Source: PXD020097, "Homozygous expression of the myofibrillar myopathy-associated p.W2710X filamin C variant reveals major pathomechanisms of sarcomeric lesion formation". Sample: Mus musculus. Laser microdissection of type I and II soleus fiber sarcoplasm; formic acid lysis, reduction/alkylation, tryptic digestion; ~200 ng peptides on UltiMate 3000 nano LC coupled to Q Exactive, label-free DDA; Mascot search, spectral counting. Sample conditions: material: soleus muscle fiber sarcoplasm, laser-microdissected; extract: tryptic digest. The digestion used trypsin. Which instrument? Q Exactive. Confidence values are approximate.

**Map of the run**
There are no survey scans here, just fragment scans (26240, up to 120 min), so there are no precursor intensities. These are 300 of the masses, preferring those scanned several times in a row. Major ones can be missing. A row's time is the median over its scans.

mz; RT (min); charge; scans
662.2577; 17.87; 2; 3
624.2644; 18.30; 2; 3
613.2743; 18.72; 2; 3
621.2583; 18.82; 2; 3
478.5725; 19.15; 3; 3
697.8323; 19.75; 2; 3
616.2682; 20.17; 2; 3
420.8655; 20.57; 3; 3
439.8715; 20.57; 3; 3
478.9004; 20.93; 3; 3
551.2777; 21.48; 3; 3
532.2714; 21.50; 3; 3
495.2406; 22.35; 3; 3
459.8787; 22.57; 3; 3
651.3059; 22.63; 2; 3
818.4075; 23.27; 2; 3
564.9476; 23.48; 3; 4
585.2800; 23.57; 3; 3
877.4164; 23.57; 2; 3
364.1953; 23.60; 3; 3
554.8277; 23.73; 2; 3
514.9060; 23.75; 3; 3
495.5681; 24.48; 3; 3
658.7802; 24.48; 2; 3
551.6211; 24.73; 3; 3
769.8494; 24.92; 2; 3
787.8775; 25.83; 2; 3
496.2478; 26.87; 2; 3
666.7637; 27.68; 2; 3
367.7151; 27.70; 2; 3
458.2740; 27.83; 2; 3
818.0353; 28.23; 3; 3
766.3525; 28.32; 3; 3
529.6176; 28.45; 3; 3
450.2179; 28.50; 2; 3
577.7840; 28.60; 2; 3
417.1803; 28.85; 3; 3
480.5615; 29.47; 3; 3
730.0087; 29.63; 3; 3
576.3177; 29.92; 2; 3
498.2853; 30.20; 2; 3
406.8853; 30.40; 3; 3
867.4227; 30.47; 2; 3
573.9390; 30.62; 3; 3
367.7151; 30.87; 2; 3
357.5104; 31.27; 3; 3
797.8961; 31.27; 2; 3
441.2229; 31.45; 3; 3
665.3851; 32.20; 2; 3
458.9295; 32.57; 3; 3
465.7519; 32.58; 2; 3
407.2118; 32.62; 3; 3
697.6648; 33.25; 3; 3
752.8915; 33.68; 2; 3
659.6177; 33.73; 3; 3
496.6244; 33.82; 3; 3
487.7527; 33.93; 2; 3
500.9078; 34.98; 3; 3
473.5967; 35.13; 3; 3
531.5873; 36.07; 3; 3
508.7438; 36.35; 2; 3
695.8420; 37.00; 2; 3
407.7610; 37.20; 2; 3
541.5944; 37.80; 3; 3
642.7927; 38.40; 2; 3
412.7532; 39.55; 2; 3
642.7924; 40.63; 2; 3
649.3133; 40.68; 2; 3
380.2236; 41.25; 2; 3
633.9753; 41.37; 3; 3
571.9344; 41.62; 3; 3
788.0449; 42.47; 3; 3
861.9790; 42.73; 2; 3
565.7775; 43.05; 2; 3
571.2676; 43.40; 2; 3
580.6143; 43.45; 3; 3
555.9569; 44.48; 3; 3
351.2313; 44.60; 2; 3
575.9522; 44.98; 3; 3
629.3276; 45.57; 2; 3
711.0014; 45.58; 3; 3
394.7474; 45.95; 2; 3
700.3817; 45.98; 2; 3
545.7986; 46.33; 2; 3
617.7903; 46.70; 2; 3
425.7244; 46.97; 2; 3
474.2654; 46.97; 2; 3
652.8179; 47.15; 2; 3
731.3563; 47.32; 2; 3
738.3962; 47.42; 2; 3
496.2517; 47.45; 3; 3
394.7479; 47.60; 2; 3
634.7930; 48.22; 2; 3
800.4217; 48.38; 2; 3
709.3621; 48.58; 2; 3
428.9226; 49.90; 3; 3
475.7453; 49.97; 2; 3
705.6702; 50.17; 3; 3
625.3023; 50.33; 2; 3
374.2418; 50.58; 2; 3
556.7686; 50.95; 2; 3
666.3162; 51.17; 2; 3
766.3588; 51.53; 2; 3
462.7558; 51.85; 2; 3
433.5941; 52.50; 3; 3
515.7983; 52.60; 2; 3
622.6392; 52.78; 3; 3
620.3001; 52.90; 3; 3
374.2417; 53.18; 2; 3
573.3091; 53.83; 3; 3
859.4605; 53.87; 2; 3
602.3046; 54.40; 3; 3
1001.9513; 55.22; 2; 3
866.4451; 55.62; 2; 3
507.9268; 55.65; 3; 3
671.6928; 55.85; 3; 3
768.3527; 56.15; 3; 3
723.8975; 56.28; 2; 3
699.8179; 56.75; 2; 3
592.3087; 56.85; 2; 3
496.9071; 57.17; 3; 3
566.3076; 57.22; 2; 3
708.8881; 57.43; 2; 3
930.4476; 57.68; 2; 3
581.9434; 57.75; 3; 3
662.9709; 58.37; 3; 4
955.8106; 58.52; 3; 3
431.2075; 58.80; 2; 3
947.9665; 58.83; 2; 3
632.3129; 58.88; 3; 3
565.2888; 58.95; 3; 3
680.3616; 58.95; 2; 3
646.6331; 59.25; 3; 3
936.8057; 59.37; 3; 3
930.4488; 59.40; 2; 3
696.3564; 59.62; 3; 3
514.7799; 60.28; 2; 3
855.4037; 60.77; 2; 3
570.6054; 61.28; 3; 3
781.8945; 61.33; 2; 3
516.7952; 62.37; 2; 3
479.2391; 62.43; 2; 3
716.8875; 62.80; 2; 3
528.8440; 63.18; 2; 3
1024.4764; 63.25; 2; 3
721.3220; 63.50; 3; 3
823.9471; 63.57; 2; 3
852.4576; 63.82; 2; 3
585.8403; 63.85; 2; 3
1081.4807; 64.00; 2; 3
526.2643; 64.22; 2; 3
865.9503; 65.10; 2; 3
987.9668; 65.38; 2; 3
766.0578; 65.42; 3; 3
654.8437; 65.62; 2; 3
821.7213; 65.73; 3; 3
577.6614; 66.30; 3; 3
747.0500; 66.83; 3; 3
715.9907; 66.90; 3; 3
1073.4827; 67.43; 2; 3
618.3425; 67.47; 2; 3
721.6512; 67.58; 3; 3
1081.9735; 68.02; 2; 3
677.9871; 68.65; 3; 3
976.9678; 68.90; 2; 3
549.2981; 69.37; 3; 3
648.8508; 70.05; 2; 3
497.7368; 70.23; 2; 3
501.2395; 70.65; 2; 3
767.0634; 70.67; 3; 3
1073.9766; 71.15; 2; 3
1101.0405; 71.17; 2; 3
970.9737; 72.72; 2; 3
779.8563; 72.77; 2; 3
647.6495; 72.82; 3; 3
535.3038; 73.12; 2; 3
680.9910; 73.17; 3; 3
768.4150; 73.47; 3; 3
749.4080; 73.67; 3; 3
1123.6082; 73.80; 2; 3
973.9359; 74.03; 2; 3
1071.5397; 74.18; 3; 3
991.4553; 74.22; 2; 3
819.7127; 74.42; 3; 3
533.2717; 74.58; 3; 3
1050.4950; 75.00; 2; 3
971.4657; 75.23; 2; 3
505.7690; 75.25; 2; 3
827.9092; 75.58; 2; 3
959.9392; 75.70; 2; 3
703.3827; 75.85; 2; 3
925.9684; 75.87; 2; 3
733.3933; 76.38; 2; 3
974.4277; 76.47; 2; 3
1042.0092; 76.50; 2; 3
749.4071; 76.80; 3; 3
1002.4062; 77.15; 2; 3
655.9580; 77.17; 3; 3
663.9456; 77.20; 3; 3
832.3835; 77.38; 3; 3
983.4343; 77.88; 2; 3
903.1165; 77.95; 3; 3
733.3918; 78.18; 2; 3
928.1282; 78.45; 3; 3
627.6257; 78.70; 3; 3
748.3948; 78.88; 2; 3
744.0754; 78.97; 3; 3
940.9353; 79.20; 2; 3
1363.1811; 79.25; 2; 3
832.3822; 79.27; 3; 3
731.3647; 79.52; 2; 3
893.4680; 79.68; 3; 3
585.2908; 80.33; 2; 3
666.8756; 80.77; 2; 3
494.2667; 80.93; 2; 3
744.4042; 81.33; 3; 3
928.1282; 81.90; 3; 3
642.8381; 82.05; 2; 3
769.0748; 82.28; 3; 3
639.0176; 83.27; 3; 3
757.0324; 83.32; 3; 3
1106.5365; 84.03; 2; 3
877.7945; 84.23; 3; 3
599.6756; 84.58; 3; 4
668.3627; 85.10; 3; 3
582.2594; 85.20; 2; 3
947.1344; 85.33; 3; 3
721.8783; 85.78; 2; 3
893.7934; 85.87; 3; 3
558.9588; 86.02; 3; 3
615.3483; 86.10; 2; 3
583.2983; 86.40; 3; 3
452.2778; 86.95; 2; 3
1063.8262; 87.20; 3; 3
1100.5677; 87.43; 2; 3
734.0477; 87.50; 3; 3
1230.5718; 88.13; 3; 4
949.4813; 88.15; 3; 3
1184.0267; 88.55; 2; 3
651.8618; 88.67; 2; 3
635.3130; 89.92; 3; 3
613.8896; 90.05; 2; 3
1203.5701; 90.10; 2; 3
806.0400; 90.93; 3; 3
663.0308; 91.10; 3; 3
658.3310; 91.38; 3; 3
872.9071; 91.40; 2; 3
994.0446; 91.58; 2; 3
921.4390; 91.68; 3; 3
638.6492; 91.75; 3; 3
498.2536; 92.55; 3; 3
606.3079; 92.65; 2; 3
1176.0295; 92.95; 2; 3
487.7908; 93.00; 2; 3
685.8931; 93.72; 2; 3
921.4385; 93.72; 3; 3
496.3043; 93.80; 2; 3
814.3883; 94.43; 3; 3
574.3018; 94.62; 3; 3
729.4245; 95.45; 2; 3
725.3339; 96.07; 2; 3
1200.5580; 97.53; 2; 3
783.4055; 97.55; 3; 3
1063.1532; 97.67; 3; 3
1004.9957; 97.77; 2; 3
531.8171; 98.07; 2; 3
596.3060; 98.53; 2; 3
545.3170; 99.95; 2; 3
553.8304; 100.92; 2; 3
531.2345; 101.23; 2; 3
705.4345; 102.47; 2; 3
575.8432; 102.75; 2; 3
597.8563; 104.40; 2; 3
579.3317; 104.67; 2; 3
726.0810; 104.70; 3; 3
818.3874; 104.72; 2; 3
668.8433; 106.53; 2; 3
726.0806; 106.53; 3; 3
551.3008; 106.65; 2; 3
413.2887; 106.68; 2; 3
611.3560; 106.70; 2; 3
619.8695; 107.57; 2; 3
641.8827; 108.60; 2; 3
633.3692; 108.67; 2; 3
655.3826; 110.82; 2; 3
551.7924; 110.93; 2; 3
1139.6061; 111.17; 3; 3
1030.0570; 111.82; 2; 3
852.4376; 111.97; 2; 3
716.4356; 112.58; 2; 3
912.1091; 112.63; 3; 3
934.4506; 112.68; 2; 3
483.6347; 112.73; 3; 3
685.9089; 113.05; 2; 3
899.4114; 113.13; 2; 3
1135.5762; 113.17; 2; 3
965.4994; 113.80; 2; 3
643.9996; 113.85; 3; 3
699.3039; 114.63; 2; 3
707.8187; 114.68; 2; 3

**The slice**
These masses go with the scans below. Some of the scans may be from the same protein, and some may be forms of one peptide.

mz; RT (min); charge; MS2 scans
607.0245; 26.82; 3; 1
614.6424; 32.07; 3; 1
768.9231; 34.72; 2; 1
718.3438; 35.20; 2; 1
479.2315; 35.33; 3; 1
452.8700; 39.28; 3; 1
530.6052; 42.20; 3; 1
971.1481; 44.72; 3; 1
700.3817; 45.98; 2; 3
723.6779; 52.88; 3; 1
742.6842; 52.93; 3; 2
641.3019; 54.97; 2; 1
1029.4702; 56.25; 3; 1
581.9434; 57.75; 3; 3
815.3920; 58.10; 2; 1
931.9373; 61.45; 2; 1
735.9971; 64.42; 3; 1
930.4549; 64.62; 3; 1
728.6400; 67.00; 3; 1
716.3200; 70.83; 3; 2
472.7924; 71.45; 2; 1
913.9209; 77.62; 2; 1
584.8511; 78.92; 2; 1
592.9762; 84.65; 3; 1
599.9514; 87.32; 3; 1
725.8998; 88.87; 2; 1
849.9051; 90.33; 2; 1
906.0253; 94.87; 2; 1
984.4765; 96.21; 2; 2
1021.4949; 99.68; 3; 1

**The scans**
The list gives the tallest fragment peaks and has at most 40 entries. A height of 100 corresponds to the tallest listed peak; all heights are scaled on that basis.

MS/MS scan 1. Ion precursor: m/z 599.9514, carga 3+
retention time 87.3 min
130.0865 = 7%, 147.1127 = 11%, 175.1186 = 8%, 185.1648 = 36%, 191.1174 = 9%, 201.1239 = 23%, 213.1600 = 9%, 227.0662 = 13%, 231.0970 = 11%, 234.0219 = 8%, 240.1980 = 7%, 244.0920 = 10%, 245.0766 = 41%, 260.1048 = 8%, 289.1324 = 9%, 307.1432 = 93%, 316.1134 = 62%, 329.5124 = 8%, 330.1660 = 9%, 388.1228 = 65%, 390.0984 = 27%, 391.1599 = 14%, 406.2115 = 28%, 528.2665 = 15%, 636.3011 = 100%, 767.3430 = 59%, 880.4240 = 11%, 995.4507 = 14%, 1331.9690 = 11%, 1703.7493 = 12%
Labelled peaks: y1-NH3 (130.0865), y1 (147.1127), a2 (185.1648), b2 (213.1600), int. DE-H2O (227.0662), int. TE (231.0970), int. QD (244.0920), int. DE (245.0766), int. VC[+57.0215] (260.1048), y2-H2O (289.1324), y2 (307.1432), int. DEA (316.1134), int. TEV (330.1660), int. FQD (391.1599), y3 (406.2115), b5 (528.2665), y5 (636.3011), y6 (767.3430), y7 (880.4240), y8 (995.4507)
Likeliest peptide: LVDEAFQDLMTEVC[+57.0215]K (confidence 99%)

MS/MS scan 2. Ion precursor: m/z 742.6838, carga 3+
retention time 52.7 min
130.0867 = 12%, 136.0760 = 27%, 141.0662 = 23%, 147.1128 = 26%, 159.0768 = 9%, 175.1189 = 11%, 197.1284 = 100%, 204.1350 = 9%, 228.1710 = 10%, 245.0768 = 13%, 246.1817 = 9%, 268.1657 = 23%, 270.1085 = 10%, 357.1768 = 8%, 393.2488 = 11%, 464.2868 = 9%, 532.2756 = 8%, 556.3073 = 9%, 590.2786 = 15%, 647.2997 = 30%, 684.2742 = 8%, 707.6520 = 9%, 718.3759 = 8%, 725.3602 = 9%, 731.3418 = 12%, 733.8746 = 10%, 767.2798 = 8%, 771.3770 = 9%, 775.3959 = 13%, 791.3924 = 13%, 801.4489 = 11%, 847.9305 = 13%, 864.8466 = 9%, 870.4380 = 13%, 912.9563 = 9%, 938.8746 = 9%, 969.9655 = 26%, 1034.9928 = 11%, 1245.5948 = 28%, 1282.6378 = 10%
Labelled peaks: y1-NH3 (130.0867), Y immonium (136.0760), b2-H2O (141.0662), y1 (147.1128), b2 (159.0768), b3-H2O (270.1085), y4 (532.2756), y5 (647.2997), y12-NH3++ (725.3602), y12++ (733.8746), y6 (775.3959), y13++ (791.3924), y14++ (847.9305), y16++ (969.9655)
Likeliest peptide: GTEDELDKYSEALKDAQE[+57.0215]K (confidence 60%)

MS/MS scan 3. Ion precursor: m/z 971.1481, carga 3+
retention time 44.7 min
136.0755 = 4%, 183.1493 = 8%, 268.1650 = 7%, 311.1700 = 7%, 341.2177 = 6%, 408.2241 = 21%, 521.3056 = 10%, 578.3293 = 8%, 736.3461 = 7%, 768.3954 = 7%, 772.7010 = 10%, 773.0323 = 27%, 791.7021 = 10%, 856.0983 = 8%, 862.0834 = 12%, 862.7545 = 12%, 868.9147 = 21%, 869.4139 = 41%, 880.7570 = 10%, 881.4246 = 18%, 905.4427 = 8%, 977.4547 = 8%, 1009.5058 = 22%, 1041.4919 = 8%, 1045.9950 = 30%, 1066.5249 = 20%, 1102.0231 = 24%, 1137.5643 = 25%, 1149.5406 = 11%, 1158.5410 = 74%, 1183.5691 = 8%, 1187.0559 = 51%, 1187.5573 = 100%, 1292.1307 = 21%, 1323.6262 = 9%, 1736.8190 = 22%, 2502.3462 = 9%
Labelled peaks: int. GPI (268.1650), b4-H2O (311.1700), b5-H2O (408.2241), b6-H2O (521.3056), b7-H2O (578.3293), y8 (768.3954), y19++ (868.9147), y19++ M+1 (869.4139), y30+++ (880.7570), y11 (1009.5058), y12 (1066.5249), y25++ (1102.0231), y13 (1137.5643), y26-H2O++ (1149.5406), y26++ (1158.5410), y27++ (1187.0559), y27++ M+1 (1187.5573), y29++ (1292.1307), y15 (1323.6262), y19 (1736.8190)
Likeliest peptide: GLTGPIGP[+15.9949]P[+15.9949]GPAGAP[+15.9949]GDKGEAGPSGPP[+15.9949]GPTGAR (confidence 30%)

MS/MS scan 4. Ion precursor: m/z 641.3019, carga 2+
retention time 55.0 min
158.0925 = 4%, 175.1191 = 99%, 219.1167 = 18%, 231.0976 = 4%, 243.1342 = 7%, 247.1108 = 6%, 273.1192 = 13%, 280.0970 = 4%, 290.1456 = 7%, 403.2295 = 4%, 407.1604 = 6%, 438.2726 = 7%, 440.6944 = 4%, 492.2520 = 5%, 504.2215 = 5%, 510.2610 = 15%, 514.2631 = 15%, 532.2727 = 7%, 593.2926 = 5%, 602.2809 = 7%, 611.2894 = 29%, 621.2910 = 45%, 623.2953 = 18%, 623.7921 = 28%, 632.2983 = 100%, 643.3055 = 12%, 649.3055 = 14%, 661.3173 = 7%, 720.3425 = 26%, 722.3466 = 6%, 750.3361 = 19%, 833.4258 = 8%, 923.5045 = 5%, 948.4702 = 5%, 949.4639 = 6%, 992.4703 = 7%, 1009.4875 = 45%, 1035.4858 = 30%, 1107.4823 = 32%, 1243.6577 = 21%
Labelled peaks: no assignments
Likeliest peptide: unknown

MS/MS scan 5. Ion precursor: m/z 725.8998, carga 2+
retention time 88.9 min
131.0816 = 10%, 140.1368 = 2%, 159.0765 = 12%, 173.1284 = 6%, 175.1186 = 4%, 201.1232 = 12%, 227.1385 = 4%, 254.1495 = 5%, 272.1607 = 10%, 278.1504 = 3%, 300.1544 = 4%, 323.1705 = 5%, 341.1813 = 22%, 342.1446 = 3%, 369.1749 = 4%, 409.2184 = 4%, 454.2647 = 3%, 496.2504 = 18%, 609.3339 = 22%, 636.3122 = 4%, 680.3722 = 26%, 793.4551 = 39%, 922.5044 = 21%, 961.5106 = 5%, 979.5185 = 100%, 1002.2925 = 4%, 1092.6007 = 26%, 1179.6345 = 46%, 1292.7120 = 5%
Labelled peaks: a2 (131.0816), b2 (159.0765), int. LS-CO (173.1284), y1 (175.1186), int. LS (201.1232), b3-H2O (254.1495), b3 (272.1607), int. LGE (300.1544), b4-H2O (341.1813), y3 (409.2184), b5-H2O (454.2647), y4 (496.2504), y5 (609.3339), y6 (680.3722), y7 (793.4551), y8 (922.5044), y9-H2O (961.5106), y9 (979.5185), y10 (1092.6007), y11 (1179.6345), y12 (1292.7120)
Likeliest peptide: SALSLGELALSFSR (confidence 99%)

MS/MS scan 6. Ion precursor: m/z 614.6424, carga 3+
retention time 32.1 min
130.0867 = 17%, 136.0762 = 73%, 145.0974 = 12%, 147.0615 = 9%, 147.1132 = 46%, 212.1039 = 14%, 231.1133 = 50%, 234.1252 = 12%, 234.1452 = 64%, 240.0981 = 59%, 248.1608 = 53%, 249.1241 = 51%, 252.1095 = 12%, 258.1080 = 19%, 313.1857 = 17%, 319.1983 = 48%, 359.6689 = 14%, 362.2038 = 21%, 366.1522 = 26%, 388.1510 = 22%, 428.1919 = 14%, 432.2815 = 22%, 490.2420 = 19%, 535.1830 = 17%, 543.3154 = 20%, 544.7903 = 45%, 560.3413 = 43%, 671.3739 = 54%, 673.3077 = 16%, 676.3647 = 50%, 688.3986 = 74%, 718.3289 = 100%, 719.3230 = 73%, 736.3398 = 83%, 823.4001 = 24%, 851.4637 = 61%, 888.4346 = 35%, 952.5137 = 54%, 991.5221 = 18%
Labelled peaks: y1-NH3 (130.0867), Y immonium (136.0762), y1 (147.1132), int. NP (212.1039), b2-H2O (240.0981), y2 (248.1608), int. HN (252.1095), b2 (258.1080), int. QLA (313.1857), y3 (319.1983), b6-H2O++ (359.6689), int. HNN (366.1522), y4 (432.2815), b4-H2O (490.2420), y5-NH3 (543.3154), y10-H2O++ (544.7903), y5 (560.3413), y6-NH3 (671.3739), y6 (688.3986), b6-H2O (718.3289), b6 (736.3398), y7 (851.4637), y8 (952.5137), y9-H2O (991.5221)
Likeliest peptide: EQIHNNPGTYQQLATK (confidence 99%)

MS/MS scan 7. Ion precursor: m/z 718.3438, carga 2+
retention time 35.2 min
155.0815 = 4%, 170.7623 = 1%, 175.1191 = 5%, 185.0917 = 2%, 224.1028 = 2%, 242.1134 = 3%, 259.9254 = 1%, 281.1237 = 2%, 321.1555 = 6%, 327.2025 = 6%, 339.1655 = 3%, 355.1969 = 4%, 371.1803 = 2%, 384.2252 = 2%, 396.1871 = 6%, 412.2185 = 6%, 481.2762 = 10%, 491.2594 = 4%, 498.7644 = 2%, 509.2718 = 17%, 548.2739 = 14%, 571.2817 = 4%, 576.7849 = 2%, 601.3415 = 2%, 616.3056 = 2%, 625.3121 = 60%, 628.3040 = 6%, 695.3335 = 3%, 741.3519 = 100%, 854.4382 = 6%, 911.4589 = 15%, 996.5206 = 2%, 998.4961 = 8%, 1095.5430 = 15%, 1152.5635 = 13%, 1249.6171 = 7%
Labelled peaks: int. PG (155.0815), y1 (175.1191), int. PS (185.0917), int. GPS-H2O (224.1028), int. GPS (242.1134), int. PGPS (339.1655), int. PSGL (355.1969), y7++ (371.1803), int. PGPSG (396.1871), int. PGPSGL (509.2718), y11++ (548.2739), y5 (571.2817), y12++ (576.7849), y13-H2O++ (616.3056), y13++ (625.3121), y6 (628.3040), b8 (695.3335), y7 (741.3519), y8 (854.4382), y9 (911.4589), y10 (998.4961), y11 (1095.5430), y12 (1152.5635), y13 (1249.6171)
Likeliest peptide: GEPGPSGLP[+15.9949]GPP[+15.9949]GER (confidence 70%)

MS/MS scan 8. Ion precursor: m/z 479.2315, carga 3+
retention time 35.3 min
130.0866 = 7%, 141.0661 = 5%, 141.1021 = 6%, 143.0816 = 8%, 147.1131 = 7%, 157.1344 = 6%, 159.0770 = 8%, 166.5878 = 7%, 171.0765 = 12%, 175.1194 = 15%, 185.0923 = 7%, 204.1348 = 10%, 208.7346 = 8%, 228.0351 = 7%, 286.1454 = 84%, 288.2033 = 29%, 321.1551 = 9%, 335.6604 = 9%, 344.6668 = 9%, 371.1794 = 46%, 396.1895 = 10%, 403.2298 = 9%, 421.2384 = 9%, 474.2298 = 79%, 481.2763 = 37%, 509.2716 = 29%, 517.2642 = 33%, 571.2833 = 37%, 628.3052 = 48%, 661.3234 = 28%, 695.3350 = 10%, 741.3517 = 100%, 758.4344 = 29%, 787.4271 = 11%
Labelled peaks: int. P[+15.9949]G-CO (143.0816), a2 (159.0770), int. P[+15.9949]G (171.0765), y1 (175.1194), int. PS (185.0923), y5++ (286.1454), y7++ (371.1794), int. PGPSG (396.1895), y4 (474.2298), int. PGPSGL (509.2716), y5 (571.2833), y6 (628.3052), b8 (695.3350), y7 (741.3517)
Likeliest peptide: GEPGPSGLP[+15.9949]GPP[+15.9949]GER (confidence 40%)

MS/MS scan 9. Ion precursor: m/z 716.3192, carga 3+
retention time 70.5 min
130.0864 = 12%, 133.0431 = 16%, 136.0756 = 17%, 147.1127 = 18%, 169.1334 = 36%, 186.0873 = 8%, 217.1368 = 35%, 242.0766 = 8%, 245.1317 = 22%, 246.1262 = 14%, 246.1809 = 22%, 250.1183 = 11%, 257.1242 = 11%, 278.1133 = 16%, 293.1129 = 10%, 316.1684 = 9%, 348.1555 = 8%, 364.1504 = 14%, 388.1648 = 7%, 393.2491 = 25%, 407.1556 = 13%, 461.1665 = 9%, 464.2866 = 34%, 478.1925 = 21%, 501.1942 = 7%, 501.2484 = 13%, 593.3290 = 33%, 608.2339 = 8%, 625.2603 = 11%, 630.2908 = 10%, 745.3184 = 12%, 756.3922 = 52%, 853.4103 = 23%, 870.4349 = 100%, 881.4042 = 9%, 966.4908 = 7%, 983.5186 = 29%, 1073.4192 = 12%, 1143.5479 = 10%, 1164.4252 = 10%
Labelled peaks: y1-NH3 (130.0864), C(cam) immonium (133.0431), Y immonium (136.0756), y1 (147.1127), int. GQ (186.0873), a2 (217.1368), b2 (245.1317), y2 (246.1809), int. NY-CO (250.1183), int. AGQ (257.1242), int. NY (278.1133), int. YE (293.1129), b3 (316.1684), int. EAF (348.1555), int. YEA (364.1504), int. C[+57.0215]IN (388.1648), y3 (393.2491), int. NYE (407.1556), y4 (464.2866), int. NYEA (478.1925), b5 (501.2484), y5 (593.3290), b6 (630.2908), b7 (745.3184), y6 (756.3922), y7-NH3 (853.4103), y7 (870.4349), y8-NH3 (966.4908), y8 (983.5186), y9 (1143.5479), b11 (1164.4252)
Likeliest peptide: LMAGQEDSN[+0.9840]GC[+57.0215]INYEAFVK (confidence 95%)

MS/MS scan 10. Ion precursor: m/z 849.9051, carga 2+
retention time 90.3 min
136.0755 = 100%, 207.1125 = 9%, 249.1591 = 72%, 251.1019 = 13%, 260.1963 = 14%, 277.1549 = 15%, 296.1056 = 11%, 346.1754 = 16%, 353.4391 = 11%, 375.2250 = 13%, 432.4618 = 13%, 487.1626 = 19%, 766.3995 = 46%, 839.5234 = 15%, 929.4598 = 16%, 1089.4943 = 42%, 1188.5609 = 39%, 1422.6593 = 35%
Labelled peaks: Y immonium (136.0755), a2 (249.1591), int. YS (251.1019), y2 (260.1963), b2 (277.1549), b3-H2O (346.1754), y3 (375.2250), int. C[+57.0215]YY (487.1626), y6 (766.3995), y7 (929.4598), y8 (1089.4943), y9 (1188.5609), y11 (1422.6593)
Likeliest peptide: LYSFVC[+57.0215]YYLDDLK (confidence 99%)

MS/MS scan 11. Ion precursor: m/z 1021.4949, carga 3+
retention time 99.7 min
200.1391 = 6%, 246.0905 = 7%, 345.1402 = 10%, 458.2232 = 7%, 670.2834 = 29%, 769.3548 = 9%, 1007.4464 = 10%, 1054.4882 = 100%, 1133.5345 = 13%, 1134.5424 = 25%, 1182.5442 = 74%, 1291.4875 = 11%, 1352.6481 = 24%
Labelled peaks: int. MN (246.0905), b3 (345.1402), b4 (458.2232), y5 (670.2834), y6 (769.3548), b8-NH3 (1007.4464), y9 (1054.4882), y11 (1182.5442), y13 (1352.6481)
Likeliest peptide: ENTLYQFQVSAMNIAGLGAPSTVSEC[+57.0215]FK (confidence 90%)

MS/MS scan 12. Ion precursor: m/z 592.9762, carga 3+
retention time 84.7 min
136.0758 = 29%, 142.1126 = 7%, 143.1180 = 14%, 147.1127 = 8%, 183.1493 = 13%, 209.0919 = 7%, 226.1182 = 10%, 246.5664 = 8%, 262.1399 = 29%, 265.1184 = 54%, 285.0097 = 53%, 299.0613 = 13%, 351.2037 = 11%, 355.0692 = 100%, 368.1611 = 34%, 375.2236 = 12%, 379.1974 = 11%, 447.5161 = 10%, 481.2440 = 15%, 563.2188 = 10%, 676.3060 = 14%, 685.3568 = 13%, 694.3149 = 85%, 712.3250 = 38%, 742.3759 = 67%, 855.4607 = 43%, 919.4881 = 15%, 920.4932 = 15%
Labelled peaks: Y immonium (136.0758), y1 (147.1127), b2-NH3 (209.0919), b2 (226.1182), y2 (262.1399), int. GYF (368.1611), y3 (375.2236), b4-NH3 (379.1974), int. LGYF (481.2440), y5 (685.3568), b8-H2O (694.3149), b8 (712.3250), y6 (742.3759), y7 (855.4607)
Likeliest peptide: QPAVDGGSPILGYFIDK (confidence 99%)

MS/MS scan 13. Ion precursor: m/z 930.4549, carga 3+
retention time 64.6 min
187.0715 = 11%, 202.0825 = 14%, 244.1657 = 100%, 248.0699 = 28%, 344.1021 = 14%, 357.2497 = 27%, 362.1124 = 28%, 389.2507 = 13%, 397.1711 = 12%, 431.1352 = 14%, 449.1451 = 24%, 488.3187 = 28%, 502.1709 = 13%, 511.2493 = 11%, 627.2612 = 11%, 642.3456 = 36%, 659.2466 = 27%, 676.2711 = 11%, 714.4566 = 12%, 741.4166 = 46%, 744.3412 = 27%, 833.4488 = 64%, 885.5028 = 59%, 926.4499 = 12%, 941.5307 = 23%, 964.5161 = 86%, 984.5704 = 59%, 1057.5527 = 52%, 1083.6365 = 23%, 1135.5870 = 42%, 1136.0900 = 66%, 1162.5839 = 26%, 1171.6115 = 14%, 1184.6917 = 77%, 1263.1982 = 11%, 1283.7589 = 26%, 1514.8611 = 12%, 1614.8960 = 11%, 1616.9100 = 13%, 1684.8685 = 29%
Labelled peaks: int. GE (187.0715), int. SN (202.0825), y2 (244.1657), b2 (248.0699), b3-H2O (344.1021), y3 (357.2497), b3 (362.1124), b4-H2O (431.1352), b4 (449.1451), b5-H2O (502.1709), b7-NH3 (659.2466), b7 (676.2711), y8 (885.5028), y18++ (964.5161), y9 (984.5704), y20++ (1057.5527), y10 (1083.6365), y22++ (1135.5870), y22++ M+1 (1136.0900), y11 (1184.6917), y12 (1283.7589), y15 (1614.8960)
Likeliest peptide: C[+57.0215]SNSAGVGEPSETTEVTVVGDKLDIPK (confidence 99%)

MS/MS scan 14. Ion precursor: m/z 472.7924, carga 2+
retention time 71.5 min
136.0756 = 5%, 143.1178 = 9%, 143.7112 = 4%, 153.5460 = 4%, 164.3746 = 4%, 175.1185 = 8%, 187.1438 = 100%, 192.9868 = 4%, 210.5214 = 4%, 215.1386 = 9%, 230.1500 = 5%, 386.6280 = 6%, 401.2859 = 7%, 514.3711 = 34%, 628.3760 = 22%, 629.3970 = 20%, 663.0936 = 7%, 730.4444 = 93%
Labelled peaks: y1 (175.1185), a2 (187.1438), b2 (215.1386), y3 (401.2859), y4 (514.3711), y5 (629.3970), y6 (730.4444)
Likeliest peptide: TLTDLLLR (confidence 99%)

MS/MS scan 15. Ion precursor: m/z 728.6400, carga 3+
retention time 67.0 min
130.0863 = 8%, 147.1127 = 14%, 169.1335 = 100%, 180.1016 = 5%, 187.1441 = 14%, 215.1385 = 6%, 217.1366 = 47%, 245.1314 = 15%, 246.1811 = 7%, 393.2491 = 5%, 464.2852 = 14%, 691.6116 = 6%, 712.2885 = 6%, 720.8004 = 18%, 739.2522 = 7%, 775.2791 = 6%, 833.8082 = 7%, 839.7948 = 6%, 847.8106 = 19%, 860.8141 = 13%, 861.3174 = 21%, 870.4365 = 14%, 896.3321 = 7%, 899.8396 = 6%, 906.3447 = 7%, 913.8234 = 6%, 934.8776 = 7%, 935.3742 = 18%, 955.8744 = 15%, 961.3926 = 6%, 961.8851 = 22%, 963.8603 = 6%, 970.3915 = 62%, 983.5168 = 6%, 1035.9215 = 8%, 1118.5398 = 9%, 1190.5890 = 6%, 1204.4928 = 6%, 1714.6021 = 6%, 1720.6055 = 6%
Relative to scan 9, the neutral mass is about 36.96 Da heavier. The peaks in common include that scan's b2, y1, y2, y3, y4, y7 and y8.
Labelled peaks: y1-NH3 (130.0863), y1 (147.1127), a2 (217.1366), b2 (245.1314), y2 (246.1811), y3 (393.2491), y4 (464.2852), y7 (870.4365), y16++ (934.8776), y17-H2O++ (961.3926), y17-NH3++ (961.8851), y17++ (970.3915), y8 (983.5168), y18++ (1035.9215), b15 (1720.6055)
Likeliest peptide: LMAGQEDSNGC[+57.0215]INYEAFVK with a calcium ion in place of two protons (+37.947 Da) (unlocalised) (confidence 90%)

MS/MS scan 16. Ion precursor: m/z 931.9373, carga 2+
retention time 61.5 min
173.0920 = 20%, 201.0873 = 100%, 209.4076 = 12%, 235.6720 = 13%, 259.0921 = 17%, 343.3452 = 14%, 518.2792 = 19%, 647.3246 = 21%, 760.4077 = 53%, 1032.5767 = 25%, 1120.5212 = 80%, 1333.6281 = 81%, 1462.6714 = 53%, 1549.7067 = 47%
Labelled peaks: a2 (173.0920), b2 (201.0873), int. EE (259.0921), y4 (518.2792), y5 (647.3246), y6 (760.4077), y9 (1120.5212), y11 (1333.6281), y12 (1462.6714), y13 (1549.7067)
Likeliest peptide: AELSEGK[+27.9949]C[+57.0215]AELEEELK (confidence 90%)

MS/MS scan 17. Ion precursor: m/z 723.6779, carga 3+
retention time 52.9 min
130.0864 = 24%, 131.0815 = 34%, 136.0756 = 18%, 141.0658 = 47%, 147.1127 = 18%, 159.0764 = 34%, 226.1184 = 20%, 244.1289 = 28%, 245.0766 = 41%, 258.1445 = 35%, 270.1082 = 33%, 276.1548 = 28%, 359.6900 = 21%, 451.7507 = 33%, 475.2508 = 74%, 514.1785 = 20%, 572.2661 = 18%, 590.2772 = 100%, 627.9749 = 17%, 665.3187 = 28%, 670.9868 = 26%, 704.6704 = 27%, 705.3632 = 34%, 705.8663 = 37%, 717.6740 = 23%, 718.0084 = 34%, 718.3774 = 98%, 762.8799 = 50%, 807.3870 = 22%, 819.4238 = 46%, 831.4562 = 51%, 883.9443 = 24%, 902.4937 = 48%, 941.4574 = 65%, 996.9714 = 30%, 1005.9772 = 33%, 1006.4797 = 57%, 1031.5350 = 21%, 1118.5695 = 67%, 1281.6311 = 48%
Labelled peaks: y1-NH3 (130.0864), a2 (131.0815), Y immonium (136.0756), b2-H2O (141.0658), y1 (147.1127), b2 (159.0764), int. DK (244.1289), int. ED (245.0766), y2-H2O (258.1445), b3-H2O (270.1082), y2 (276.1548), y6++ (359.6900), y8++ (451.7507), y4 (475.2508), b5-H2O (514.1785), y5-H2O (572.2661), y5 (590.2772), y16+++ (627.9749), y17+++ (670.9868), y18+++ (704.6704), y12++ (705.3632), y12++ M+1 (705.8663), parent-H2O+++ (717.6740), parent-NH3+++ (718.0084), y6 (718.3774), y13++ (762.8799), y14++ (819.4238), y7 (831.4562), y15++ (883.9443), y8 (902.4937), y16++ (941.4574), y17-H2O++ (996.9714), y17++ (1005.9772), y17++ M+1 (1006.4797), y9 (1031.5350), y10 (1118.5695), y11 (1281.6311)
Likeliest peptide: GTEDELDKYSEALKDAQEK (confidence 99%)

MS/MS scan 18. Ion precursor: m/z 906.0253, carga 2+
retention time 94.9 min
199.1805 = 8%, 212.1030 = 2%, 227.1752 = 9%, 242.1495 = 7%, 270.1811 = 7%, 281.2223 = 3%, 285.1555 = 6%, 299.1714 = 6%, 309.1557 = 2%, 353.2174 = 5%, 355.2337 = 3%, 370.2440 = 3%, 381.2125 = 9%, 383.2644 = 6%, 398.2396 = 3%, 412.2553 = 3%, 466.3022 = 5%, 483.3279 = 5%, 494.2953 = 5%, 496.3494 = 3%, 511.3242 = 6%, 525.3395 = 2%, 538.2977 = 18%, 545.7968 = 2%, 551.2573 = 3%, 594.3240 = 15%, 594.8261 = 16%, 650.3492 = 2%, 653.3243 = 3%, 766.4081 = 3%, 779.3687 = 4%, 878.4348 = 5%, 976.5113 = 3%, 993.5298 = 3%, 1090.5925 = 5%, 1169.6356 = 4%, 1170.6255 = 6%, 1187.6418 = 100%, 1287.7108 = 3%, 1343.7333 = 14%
Labelled peaks: a2 (199.1805), int. PN (212.1030), b2 (227.1752), int. LQ (242.1495), int. QGV (285.1555), int. LQG (299.1714), int. PPN (309.1557), int. LLQ (355.2337), int. LQGV (398.2396), int. LLQG (412.2553), b5 (525.3395), y4 (538.2977), y9++ (545.7968), y10++ (594.3240), y10++ M+1 (594.8261), int. PPNIID (650.3492), y5 (653.3243), y6 (766.4081), y8-NH3 (976.5113), y8 (993.5298), y9 (1090.5925), y10-H2O (1169.6356), y10 (1187.6418), y12 (1343.7333)
Likeliest peptide: LLLQGVPPNIIDSYLR (confidence 99%)

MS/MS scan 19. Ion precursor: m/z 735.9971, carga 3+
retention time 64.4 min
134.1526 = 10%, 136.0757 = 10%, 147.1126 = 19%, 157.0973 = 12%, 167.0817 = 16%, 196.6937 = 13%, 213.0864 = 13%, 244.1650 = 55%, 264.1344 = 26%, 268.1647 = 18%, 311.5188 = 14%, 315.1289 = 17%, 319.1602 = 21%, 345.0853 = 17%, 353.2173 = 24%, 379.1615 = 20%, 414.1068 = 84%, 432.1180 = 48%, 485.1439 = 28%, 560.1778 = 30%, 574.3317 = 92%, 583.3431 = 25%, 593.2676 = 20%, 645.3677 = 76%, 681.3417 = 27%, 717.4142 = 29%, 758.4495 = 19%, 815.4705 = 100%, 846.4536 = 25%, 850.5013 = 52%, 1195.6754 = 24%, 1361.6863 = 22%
Labelled peaks: y1 (147.1126), y3 (319.1602), b3 (345.0853), b4-H2O (414.1068), b4 (432.1180), b5-H2O (485.1439), b6 (560.1778), y13++ (681.3417), y7 (717.4142), y8 (846.4536), y13 (1361.6863)
Likeliest peptide: C[+57.0215]SN[-17.0265]SAGVGEPSETTEVTVVGDK (confidence 40%)

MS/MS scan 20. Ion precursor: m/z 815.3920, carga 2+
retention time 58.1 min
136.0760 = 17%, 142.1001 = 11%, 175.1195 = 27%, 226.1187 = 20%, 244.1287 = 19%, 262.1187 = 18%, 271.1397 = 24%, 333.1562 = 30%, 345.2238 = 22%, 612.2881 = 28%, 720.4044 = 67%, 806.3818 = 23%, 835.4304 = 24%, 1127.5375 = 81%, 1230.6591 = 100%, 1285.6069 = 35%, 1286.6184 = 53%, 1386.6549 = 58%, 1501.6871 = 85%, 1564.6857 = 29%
Labelled peaks: Y immonium (136.0760), y1 (175.1195), b2-H2O (226.1187), b2 (244.1287), y3 (345.2238), y6 (720.4044), parent-H2O++ (806.3818), y7 (835.4304), y9 (1127.5375), y11 (1285.6069), y11 M+1 (1286.6184), y12 (1386.6549), y13 (1501.6871)
Likeliest peptide: KDTGTYEDFVEGLR (confidence 99%)

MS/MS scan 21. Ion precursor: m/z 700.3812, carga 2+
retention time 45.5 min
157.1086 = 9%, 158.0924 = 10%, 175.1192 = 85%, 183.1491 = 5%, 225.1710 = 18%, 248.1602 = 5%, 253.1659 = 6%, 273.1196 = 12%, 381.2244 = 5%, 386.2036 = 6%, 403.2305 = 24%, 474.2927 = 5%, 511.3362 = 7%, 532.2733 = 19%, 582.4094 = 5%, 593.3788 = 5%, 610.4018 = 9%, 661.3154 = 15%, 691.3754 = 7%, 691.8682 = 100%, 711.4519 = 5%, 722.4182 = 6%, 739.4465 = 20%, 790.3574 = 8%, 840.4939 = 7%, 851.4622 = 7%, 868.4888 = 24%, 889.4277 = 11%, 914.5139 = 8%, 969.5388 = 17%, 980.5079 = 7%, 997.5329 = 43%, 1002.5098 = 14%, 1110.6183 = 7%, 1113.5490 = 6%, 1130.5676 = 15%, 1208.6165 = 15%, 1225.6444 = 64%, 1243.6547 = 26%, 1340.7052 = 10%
Labelled peaks: y1-H2O (157.1086), y1-NH3 (158.0924), y1 (175.1192), b2-NH3 (253.1659), y2-NH3 (273.1196), b3-NH3 (381.2244), y3-NH3 (386.2036), y3 (403.2305), b4 (511.3362), y4 (532.2733), a5 (582.4094), b5-NH3 (593.3788), b5 (610.4018), y5 (661.3154), parent-H2O++ (691.3754), parent-NH3++ (691.8682), a6 (711.4519), b6-NH3 (722.4182), b6 (739.4465), y6 (790.3574), a7 (840.4939), b7-NH3 (851.4622), b7 (868.4888), y7 (889.4277), a8 (969.5388), b8-NH3 (980.5079), b8 (997.5329), y8 (1002.5098), b9 (1110.6183), y9-NH3 (1113.5490), y9 (1130.5676), b10-NH3 (1208.6165), b10 (1225.6444), y10 (1243.6547)
Likeliest peptide: RIQLVEEELDR (confidence 99%)

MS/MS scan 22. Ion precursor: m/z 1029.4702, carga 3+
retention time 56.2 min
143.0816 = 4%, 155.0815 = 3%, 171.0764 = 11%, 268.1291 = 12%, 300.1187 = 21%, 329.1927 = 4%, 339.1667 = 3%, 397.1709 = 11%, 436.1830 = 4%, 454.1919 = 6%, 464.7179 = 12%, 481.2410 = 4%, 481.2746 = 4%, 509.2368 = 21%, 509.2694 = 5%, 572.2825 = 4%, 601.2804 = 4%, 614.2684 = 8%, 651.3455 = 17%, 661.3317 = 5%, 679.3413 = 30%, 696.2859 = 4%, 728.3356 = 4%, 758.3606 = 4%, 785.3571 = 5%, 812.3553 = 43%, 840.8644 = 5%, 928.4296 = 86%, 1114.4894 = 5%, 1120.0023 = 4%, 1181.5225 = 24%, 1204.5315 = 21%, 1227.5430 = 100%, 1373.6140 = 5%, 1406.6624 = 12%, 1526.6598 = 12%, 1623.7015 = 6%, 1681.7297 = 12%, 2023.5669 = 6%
Labelled peaks: int. P[+15.9949]G-CO (143.0816), int. GP (155.0815), int. P[+15.9949]G (171.0764), int. P[+15.9949]GP (268.1291), int. P[+15.9949]GE (300.1187), y3 (329.1927), int. PP[+15.9949]GA (339.1667), int. PP[+15.9949]GE (397.1709), y10++ (464.7179), int. P[+15.9949]GPP[+15.9949]GA (509.2368), y13++ (614.2684), a8 (651.3455), b8-H2O (661.3317), b8 (679.3413), y8 (758.3606), y17++ (812.3553), y18++ (840.8644), y10 (928.4296), y12 (1114.4894), y25++ (1204.5315), y13 (1227.5430), y29++ (1373.6140), b15 (1406.6624), y16 (1526.6598), y17 (1623.7015)
Likeliest peptide: GLP[+15.9949]GPP[+15.9949]GAP[+15.9949]GPQGFQGPP[+15.9949]GEP[+15.9949]GEP[+15.9949]GGSGPMGPR (confidence 35%)

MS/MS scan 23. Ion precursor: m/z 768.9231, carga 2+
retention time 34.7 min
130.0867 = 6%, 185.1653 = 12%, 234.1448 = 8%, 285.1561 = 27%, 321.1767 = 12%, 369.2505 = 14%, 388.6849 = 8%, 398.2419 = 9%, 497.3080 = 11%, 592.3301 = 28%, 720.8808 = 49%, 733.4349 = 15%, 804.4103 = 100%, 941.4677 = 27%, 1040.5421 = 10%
Labelled peaks: y1-NH3 (130.0867), y2 (234.1448), y3 (321.1767), b3 (369.2505), b4 (497.3080), y6 (592.3301), b6 (733.4349), y8 (804.4103), y9 (941.4677), y10 (1040.5421)
Likeliest peptide: [+27.9949]-VLKQVHPDTGISSK (confidence 60%); or VLK[+27.9949]QVHPDTGISSK (confidence 25%)
The peaks do not settle the modification site.

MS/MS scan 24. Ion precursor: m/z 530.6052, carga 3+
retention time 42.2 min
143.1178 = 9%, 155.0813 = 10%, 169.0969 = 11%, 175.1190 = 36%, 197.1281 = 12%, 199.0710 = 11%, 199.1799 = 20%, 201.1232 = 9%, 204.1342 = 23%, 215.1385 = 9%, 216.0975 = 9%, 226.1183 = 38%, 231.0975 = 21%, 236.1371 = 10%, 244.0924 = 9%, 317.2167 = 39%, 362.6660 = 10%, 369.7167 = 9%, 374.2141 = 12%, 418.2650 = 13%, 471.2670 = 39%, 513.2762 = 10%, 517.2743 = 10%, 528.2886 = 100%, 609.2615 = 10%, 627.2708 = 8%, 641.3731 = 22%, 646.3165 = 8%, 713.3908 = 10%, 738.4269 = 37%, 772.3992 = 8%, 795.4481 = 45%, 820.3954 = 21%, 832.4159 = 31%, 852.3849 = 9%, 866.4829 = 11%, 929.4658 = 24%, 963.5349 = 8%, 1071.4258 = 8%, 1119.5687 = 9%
Labelled peaks: int. GP (155.0813), int. PA (169.0969), y1 (175.1190), a2 (216.0975), int. GPA (226.1183), int. ET (231.0975), y5++ (236.1371), b2 (244.0924), y8++ (369.7167), y4 (374.2141), y5 (471.2670), y6 (528.2886), b7-H2O (609.2615), b7 (627.2708), y7 (641.3731), y8 (738.4269), y9 (795.4481), b10 (852.3849), y10 (866.4829), y11 (963.5349)
Likeliest peptide: [+57.0215]-GETGPAGPAGPIGPAGAR (confidence 65%); or GE[+57.0215]TGPAGPAGPIGPAGAR (confidence 5%)
The peaks do not settle the modification site.

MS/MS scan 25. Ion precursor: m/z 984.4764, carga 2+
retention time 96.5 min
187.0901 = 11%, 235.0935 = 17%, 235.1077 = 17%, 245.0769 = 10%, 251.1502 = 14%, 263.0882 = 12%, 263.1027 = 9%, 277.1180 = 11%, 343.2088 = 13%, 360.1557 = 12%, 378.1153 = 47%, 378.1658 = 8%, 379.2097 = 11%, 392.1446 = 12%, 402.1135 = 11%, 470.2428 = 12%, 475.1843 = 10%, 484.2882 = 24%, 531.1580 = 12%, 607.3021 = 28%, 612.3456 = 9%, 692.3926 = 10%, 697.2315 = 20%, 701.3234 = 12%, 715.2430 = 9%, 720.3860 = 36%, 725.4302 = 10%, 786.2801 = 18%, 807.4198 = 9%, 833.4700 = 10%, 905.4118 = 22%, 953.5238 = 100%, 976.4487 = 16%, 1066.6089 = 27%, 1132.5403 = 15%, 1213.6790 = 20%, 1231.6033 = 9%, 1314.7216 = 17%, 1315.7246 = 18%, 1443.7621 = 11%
Labelled peaks: a2 (235.0935), int. DF-CO (235.1077), b2-H2O (245.0769), int. HI (251.1502), b2 (263.0882), int. DF (263.1027), int. FE (277.1180), int. FET-H2O (360.1557), b3 (378.1153), int. FET (378.1658), int. LQH (379.2097), int. DFE (392.1446), int. PMLQ (470.2428), y4 (484.2882), int. PMLQH (607.3021), y5 (612.3456), int. PMLQHI (720.3860), y6 (725.4302), y8 (953.5238), y9 (1066.6089), y10 (1213.6790), y11 (1314.7216), y11 M+1 (1315.7246), y12 (1443.7621)
Likeliest peptide: MMDFETFLPMLQHISK (confidence 99%)

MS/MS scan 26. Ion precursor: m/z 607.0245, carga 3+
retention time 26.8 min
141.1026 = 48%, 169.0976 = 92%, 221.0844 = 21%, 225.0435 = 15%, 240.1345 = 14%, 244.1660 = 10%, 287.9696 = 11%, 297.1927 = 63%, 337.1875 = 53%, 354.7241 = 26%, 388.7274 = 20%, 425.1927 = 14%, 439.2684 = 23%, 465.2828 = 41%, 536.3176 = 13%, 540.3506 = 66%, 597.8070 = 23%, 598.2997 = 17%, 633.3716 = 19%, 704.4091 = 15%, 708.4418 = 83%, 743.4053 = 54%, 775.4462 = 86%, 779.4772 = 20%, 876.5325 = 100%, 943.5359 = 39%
Labelled peaks: int. PA-CO (141.1026), int. PA (169.0976), int. PAA (240.1345), y2 (244.1660), b3 (297.1927), int. APAP (337.1875), y7++ (354.7241), b5 (439.2684), int. PAPAK (465.2828), b6 (536.3176), y5 (540.3506), b8 (704.4091), y7 (708.4418), b9 (775.4462), y8 (779.4772), y9 (876.5325), b11 (943.5359)
Likeliest peptide: KPAAAPAPAPAPAPAPAKPK (confidence 99%)

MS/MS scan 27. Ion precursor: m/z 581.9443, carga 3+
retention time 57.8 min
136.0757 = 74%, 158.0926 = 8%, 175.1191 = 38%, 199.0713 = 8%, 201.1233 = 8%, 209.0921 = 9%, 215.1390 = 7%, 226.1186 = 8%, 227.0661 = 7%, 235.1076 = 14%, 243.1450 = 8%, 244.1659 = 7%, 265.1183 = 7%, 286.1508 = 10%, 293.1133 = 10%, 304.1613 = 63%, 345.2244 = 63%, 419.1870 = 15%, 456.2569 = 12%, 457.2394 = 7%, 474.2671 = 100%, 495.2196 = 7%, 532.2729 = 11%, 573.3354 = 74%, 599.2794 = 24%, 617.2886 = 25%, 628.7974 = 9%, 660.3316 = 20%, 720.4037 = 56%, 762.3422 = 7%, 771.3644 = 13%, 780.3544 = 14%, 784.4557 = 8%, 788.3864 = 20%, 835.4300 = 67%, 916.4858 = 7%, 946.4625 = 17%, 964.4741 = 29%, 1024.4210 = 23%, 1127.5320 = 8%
Compared with scan 20, this peptide measures about 114.04 Da heavier. Recurring here: that scan's y1, y3, y6, y7 and y9.
Labelled peaks: Y immonium (136.0757), y1-NH3 (158.0926), y1 (175.1191), b2-NH3 (226.1186), b2 (243.1450), int. TY (265.1183), int. YE (293.1133), y3 (345.2244), y4-H2O (456.2569), y4-NH3 (457.2394), y4 (474.2671), y5 (573.3354), b6-H2O (599.2794), b6 (617.2886), y6 (720.4037), b7-H2O (762.3422), b7 (780.3544), y7 (835.4300), y8-H2O (946.4625), y8 (964.4741), b9 (1024.4210), y9 (1127.5320)
Likeliest peptide: NKDTGTYEDFVEGLR (confidence 99%)

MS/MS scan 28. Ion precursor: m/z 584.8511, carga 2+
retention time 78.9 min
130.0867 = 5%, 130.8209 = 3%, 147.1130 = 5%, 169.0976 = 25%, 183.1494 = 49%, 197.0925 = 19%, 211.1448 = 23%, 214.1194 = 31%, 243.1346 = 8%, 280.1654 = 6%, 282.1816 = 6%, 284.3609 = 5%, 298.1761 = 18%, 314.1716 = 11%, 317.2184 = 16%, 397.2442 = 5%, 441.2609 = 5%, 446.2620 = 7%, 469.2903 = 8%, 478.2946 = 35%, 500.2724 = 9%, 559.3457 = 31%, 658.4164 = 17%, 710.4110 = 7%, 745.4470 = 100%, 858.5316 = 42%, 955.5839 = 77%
Labelled peaks: y1-NH3 (130.0867), y1 (147.1130), int. PL-CO (183.1494), b2-NH3 (197.0925), int. PL (211.1448), b2 (214.1194), int. LE (243.1346), int. PLS-H2O (280.1654), int. PLS (298.1761), int. LEA (314.1716), y3 (317.2184), int. PLSV (397.2442), y4 (446.2620), y9-H2O++ (469.2903), y9++ (478.2946), y5 (559.3457), y6 (658.4164), y7 (745.4470), y8 (858.5316), y9 (955.5839)
Likeliest peptide: VNPLSVLEAVK (confidence 99%)

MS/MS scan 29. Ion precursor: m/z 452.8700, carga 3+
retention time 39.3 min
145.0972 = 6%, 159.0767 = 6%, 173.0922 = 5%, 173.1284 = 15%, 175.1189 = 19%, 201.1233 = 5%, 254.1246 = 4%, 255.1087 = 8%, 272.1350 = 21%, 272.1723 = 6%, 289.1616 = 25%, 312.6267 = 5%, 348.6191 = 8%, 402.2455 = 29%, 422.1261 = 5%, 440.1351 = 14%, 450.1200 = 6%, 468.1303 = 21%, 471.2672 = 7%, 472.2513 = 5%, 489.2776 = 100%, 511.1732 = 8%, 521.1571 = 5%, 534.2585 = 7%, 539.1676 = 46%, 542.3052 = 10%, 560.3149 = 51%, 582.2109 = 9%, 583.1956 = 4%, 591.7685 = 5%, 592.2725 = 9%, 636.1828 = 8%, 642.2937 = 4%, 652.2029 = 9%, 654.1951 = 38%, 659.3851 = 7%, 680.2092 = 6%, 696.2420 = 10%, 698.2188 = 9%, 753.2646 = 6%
Labelled peaks: a2 (145.0972), int. AS (159.0767), b2 (173.0922), int. SL-CO (173.1284), y1 (175.1189), int. SL (201.1233), y2-NH3 (272.1350), y2 (289.1616), y3 (402.2455), y4-H2O (471.2672), y4-NH3 (472.2513), y4 (489.2776), y5-H2O (542.3052), y5 (560.3149), b6 (583.1956), y6 (659.3851), b7-H2O (680.2092), b7 (698.2188)
Likeliest peptide: ATDAEADVASLNR plus an aluminium ion in place of three protons (+23.958 Da), site not determined (confidence 90%)

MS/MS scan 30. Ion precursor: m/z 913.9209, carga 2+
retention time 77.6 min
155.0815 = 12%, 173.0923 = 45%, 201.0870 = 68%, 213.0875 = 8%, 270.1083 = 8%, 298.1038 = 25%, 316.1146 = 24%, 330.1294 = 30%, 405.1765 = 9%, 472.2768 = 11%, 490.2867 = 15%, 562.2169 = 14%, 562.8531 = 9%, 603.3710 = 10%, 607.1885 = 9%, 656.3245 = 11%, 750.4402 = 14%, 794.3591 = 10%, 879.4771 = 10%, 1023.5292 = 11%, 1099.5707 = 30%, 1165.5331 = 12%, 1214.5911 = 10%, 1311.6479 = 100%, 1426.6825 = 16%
Labelled peaks: a2 (173.0923), b2 (201.0870), int. DP (213.0875), int. PDG (270.1083), int. EAD-H2O (298.1038), int. EAD (316.1146), b3 (330.1294), y4-H2O (472.2768), y4 (490.2867), int. PDGYE (562.2169), y5 (603.3710), y11++ (656.3245), y6 (750.4402), y7 (879.4771), y9 (1099.5707), y10 (1214.5911), y11 (1311.6479), y12 (1426.6825)
Likeliest peptide: AEEADPDGYEFLETLK (confidence 99%)

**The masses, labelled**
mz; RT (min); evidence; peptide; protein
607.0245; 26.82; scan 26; KPAAAPAPAPAPAPAPAKPK; Myl1
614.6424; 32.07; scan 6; EQIHNNPGTYQQLATK; Lmod3
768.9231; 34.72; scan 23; [+27.9949]-VLKQVHPDTGISSK (site uncertain); H2bc4 (or a close relative)
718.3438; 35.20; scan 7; GEPGPSGLP[+15.9949]GPP[+15.9949]GER (uncertain); Col1a1, if the peptide is right
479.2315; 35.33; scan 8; GEPGPSGLP[+15.9949]GPP[+15.9949]GER (only a guess); Col1a1, if the peptide is right
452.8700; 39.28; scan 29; ATDAEADVASLNR with an aluminium ion in place of three protons (+23.958 Da) (unlocalised); Tpm1 (or a close relative)
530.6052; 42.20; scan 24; [+57.0215]-GETGPAGPAGPIGPAGAR (uncertain); Col1a1, if the peptide is right
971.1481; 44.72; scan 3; GLTGPIGP[+15.9949]P[+15.9949]GPAGAP[+15.9949]GDKGEAGPSGPP[+15.9949]GPTGAR (only a guess); Col1a1, if the peptide is right
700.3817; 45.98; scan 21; RIQLVEEELDR; Tpm1 (or a close relative)
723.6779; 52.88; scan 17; GTEDELDKYSEALKDAQEK; Tpm1 (or a close relative)
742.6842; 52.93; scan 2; GTEDELDKYSEALKDAQE[+57.0215]K (uncertain); Tpm1 (or a close relative), if the peptide is right
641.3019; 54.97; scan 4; unknown; -
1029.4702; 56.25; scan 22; GLP[+15.9949]GPP[+15.9949]GAP[+15.9949]GPQGFQGPP[+15.9949]GEP[+15.9949]GEP[+15.9949]GGSGPMGPR (only a guess); Col1a1, if the peptide is right
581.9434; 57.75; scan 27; NKDTGTYEDFVEGLR; Myl3
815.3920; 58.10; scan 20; KDTGTYEDFVEGLR; Myl3
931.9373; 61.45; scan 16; AELSEGK[+27.9949]C[+57.0215]AELEEELK; Tpm1
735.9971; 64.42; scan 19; C[+57.0215]SN[-17.0265]SAGVGEPSETTEVTVVGDK (only a guess); Myom1, if the peptide is right
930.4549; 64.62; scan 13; C[+57.0215]SNSAGVGEPSETTEVTVVGDKLDIPK; Myom1
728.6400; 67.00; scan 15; LMAGQEDSNGC[+57.0215]INYEAFVK and a calcium ion in place of two protons (+37.947 Da), position not fixed by the fragments; Myl3
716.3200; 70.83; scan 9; LMAGQEDSN[+0.9840]GC[+57.0215]INYEAFVK; Myl3
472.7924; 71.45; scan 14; TLTDLLLR; Wfs1
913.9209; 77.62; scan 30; AEEADPDGYEFLETLK; Casq1
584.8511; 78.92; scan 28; VNPLSVLEAVK; Prxl2a
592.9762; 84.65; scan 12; QPAVDGGSPILGYFIDK; Myom1
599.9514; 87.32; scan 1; LVDEAFQDLMTEVC[+57.0215]K; Myom1
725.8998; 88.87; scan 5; SALSLGELALSFSR; Tmem38a
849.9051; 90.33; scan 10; LYSFVC[+57.0215]YYLDDLK; Myom1
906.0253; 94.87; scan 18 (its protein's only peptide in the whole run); LLLQGVPPNIIDSYLR; Mybpc1 (rests on one peptide)
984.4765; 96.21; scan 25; MMDFETFLPMLQHISK; Myl3
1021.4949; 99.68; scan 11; ENTLYQFQVSAMNIAGLGAPSTVSEC[+57.0215]FK; Myom1

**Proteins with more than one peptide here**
- Scans 1, 10, 11, 12 and 13: 5 peptides of Myomesin-1 (Myom1, Q62234). These scans cover residues 512-528, 694-720, 985-1012, 1425-1439 and 1459-1471 of its 1667 residues. Scan 19 may belong here too.
- Scans 9, 15, 20, 25 and 27: 4 peptides of Myosin light chain 3 (Myl3, P09542). These scans cover residues 117-147 and 181-199 of its 204 residues.
- Scans 16, 17, 21 and 29: 4 peptides of Tropomyosin alpha-1 chain (Tpm1, P58771). These scans cover residues 52-70, 78-101 and 183-198 of its 284 residues. 3 of the peptides could also come from a close relative. Scan 2 may belong here too.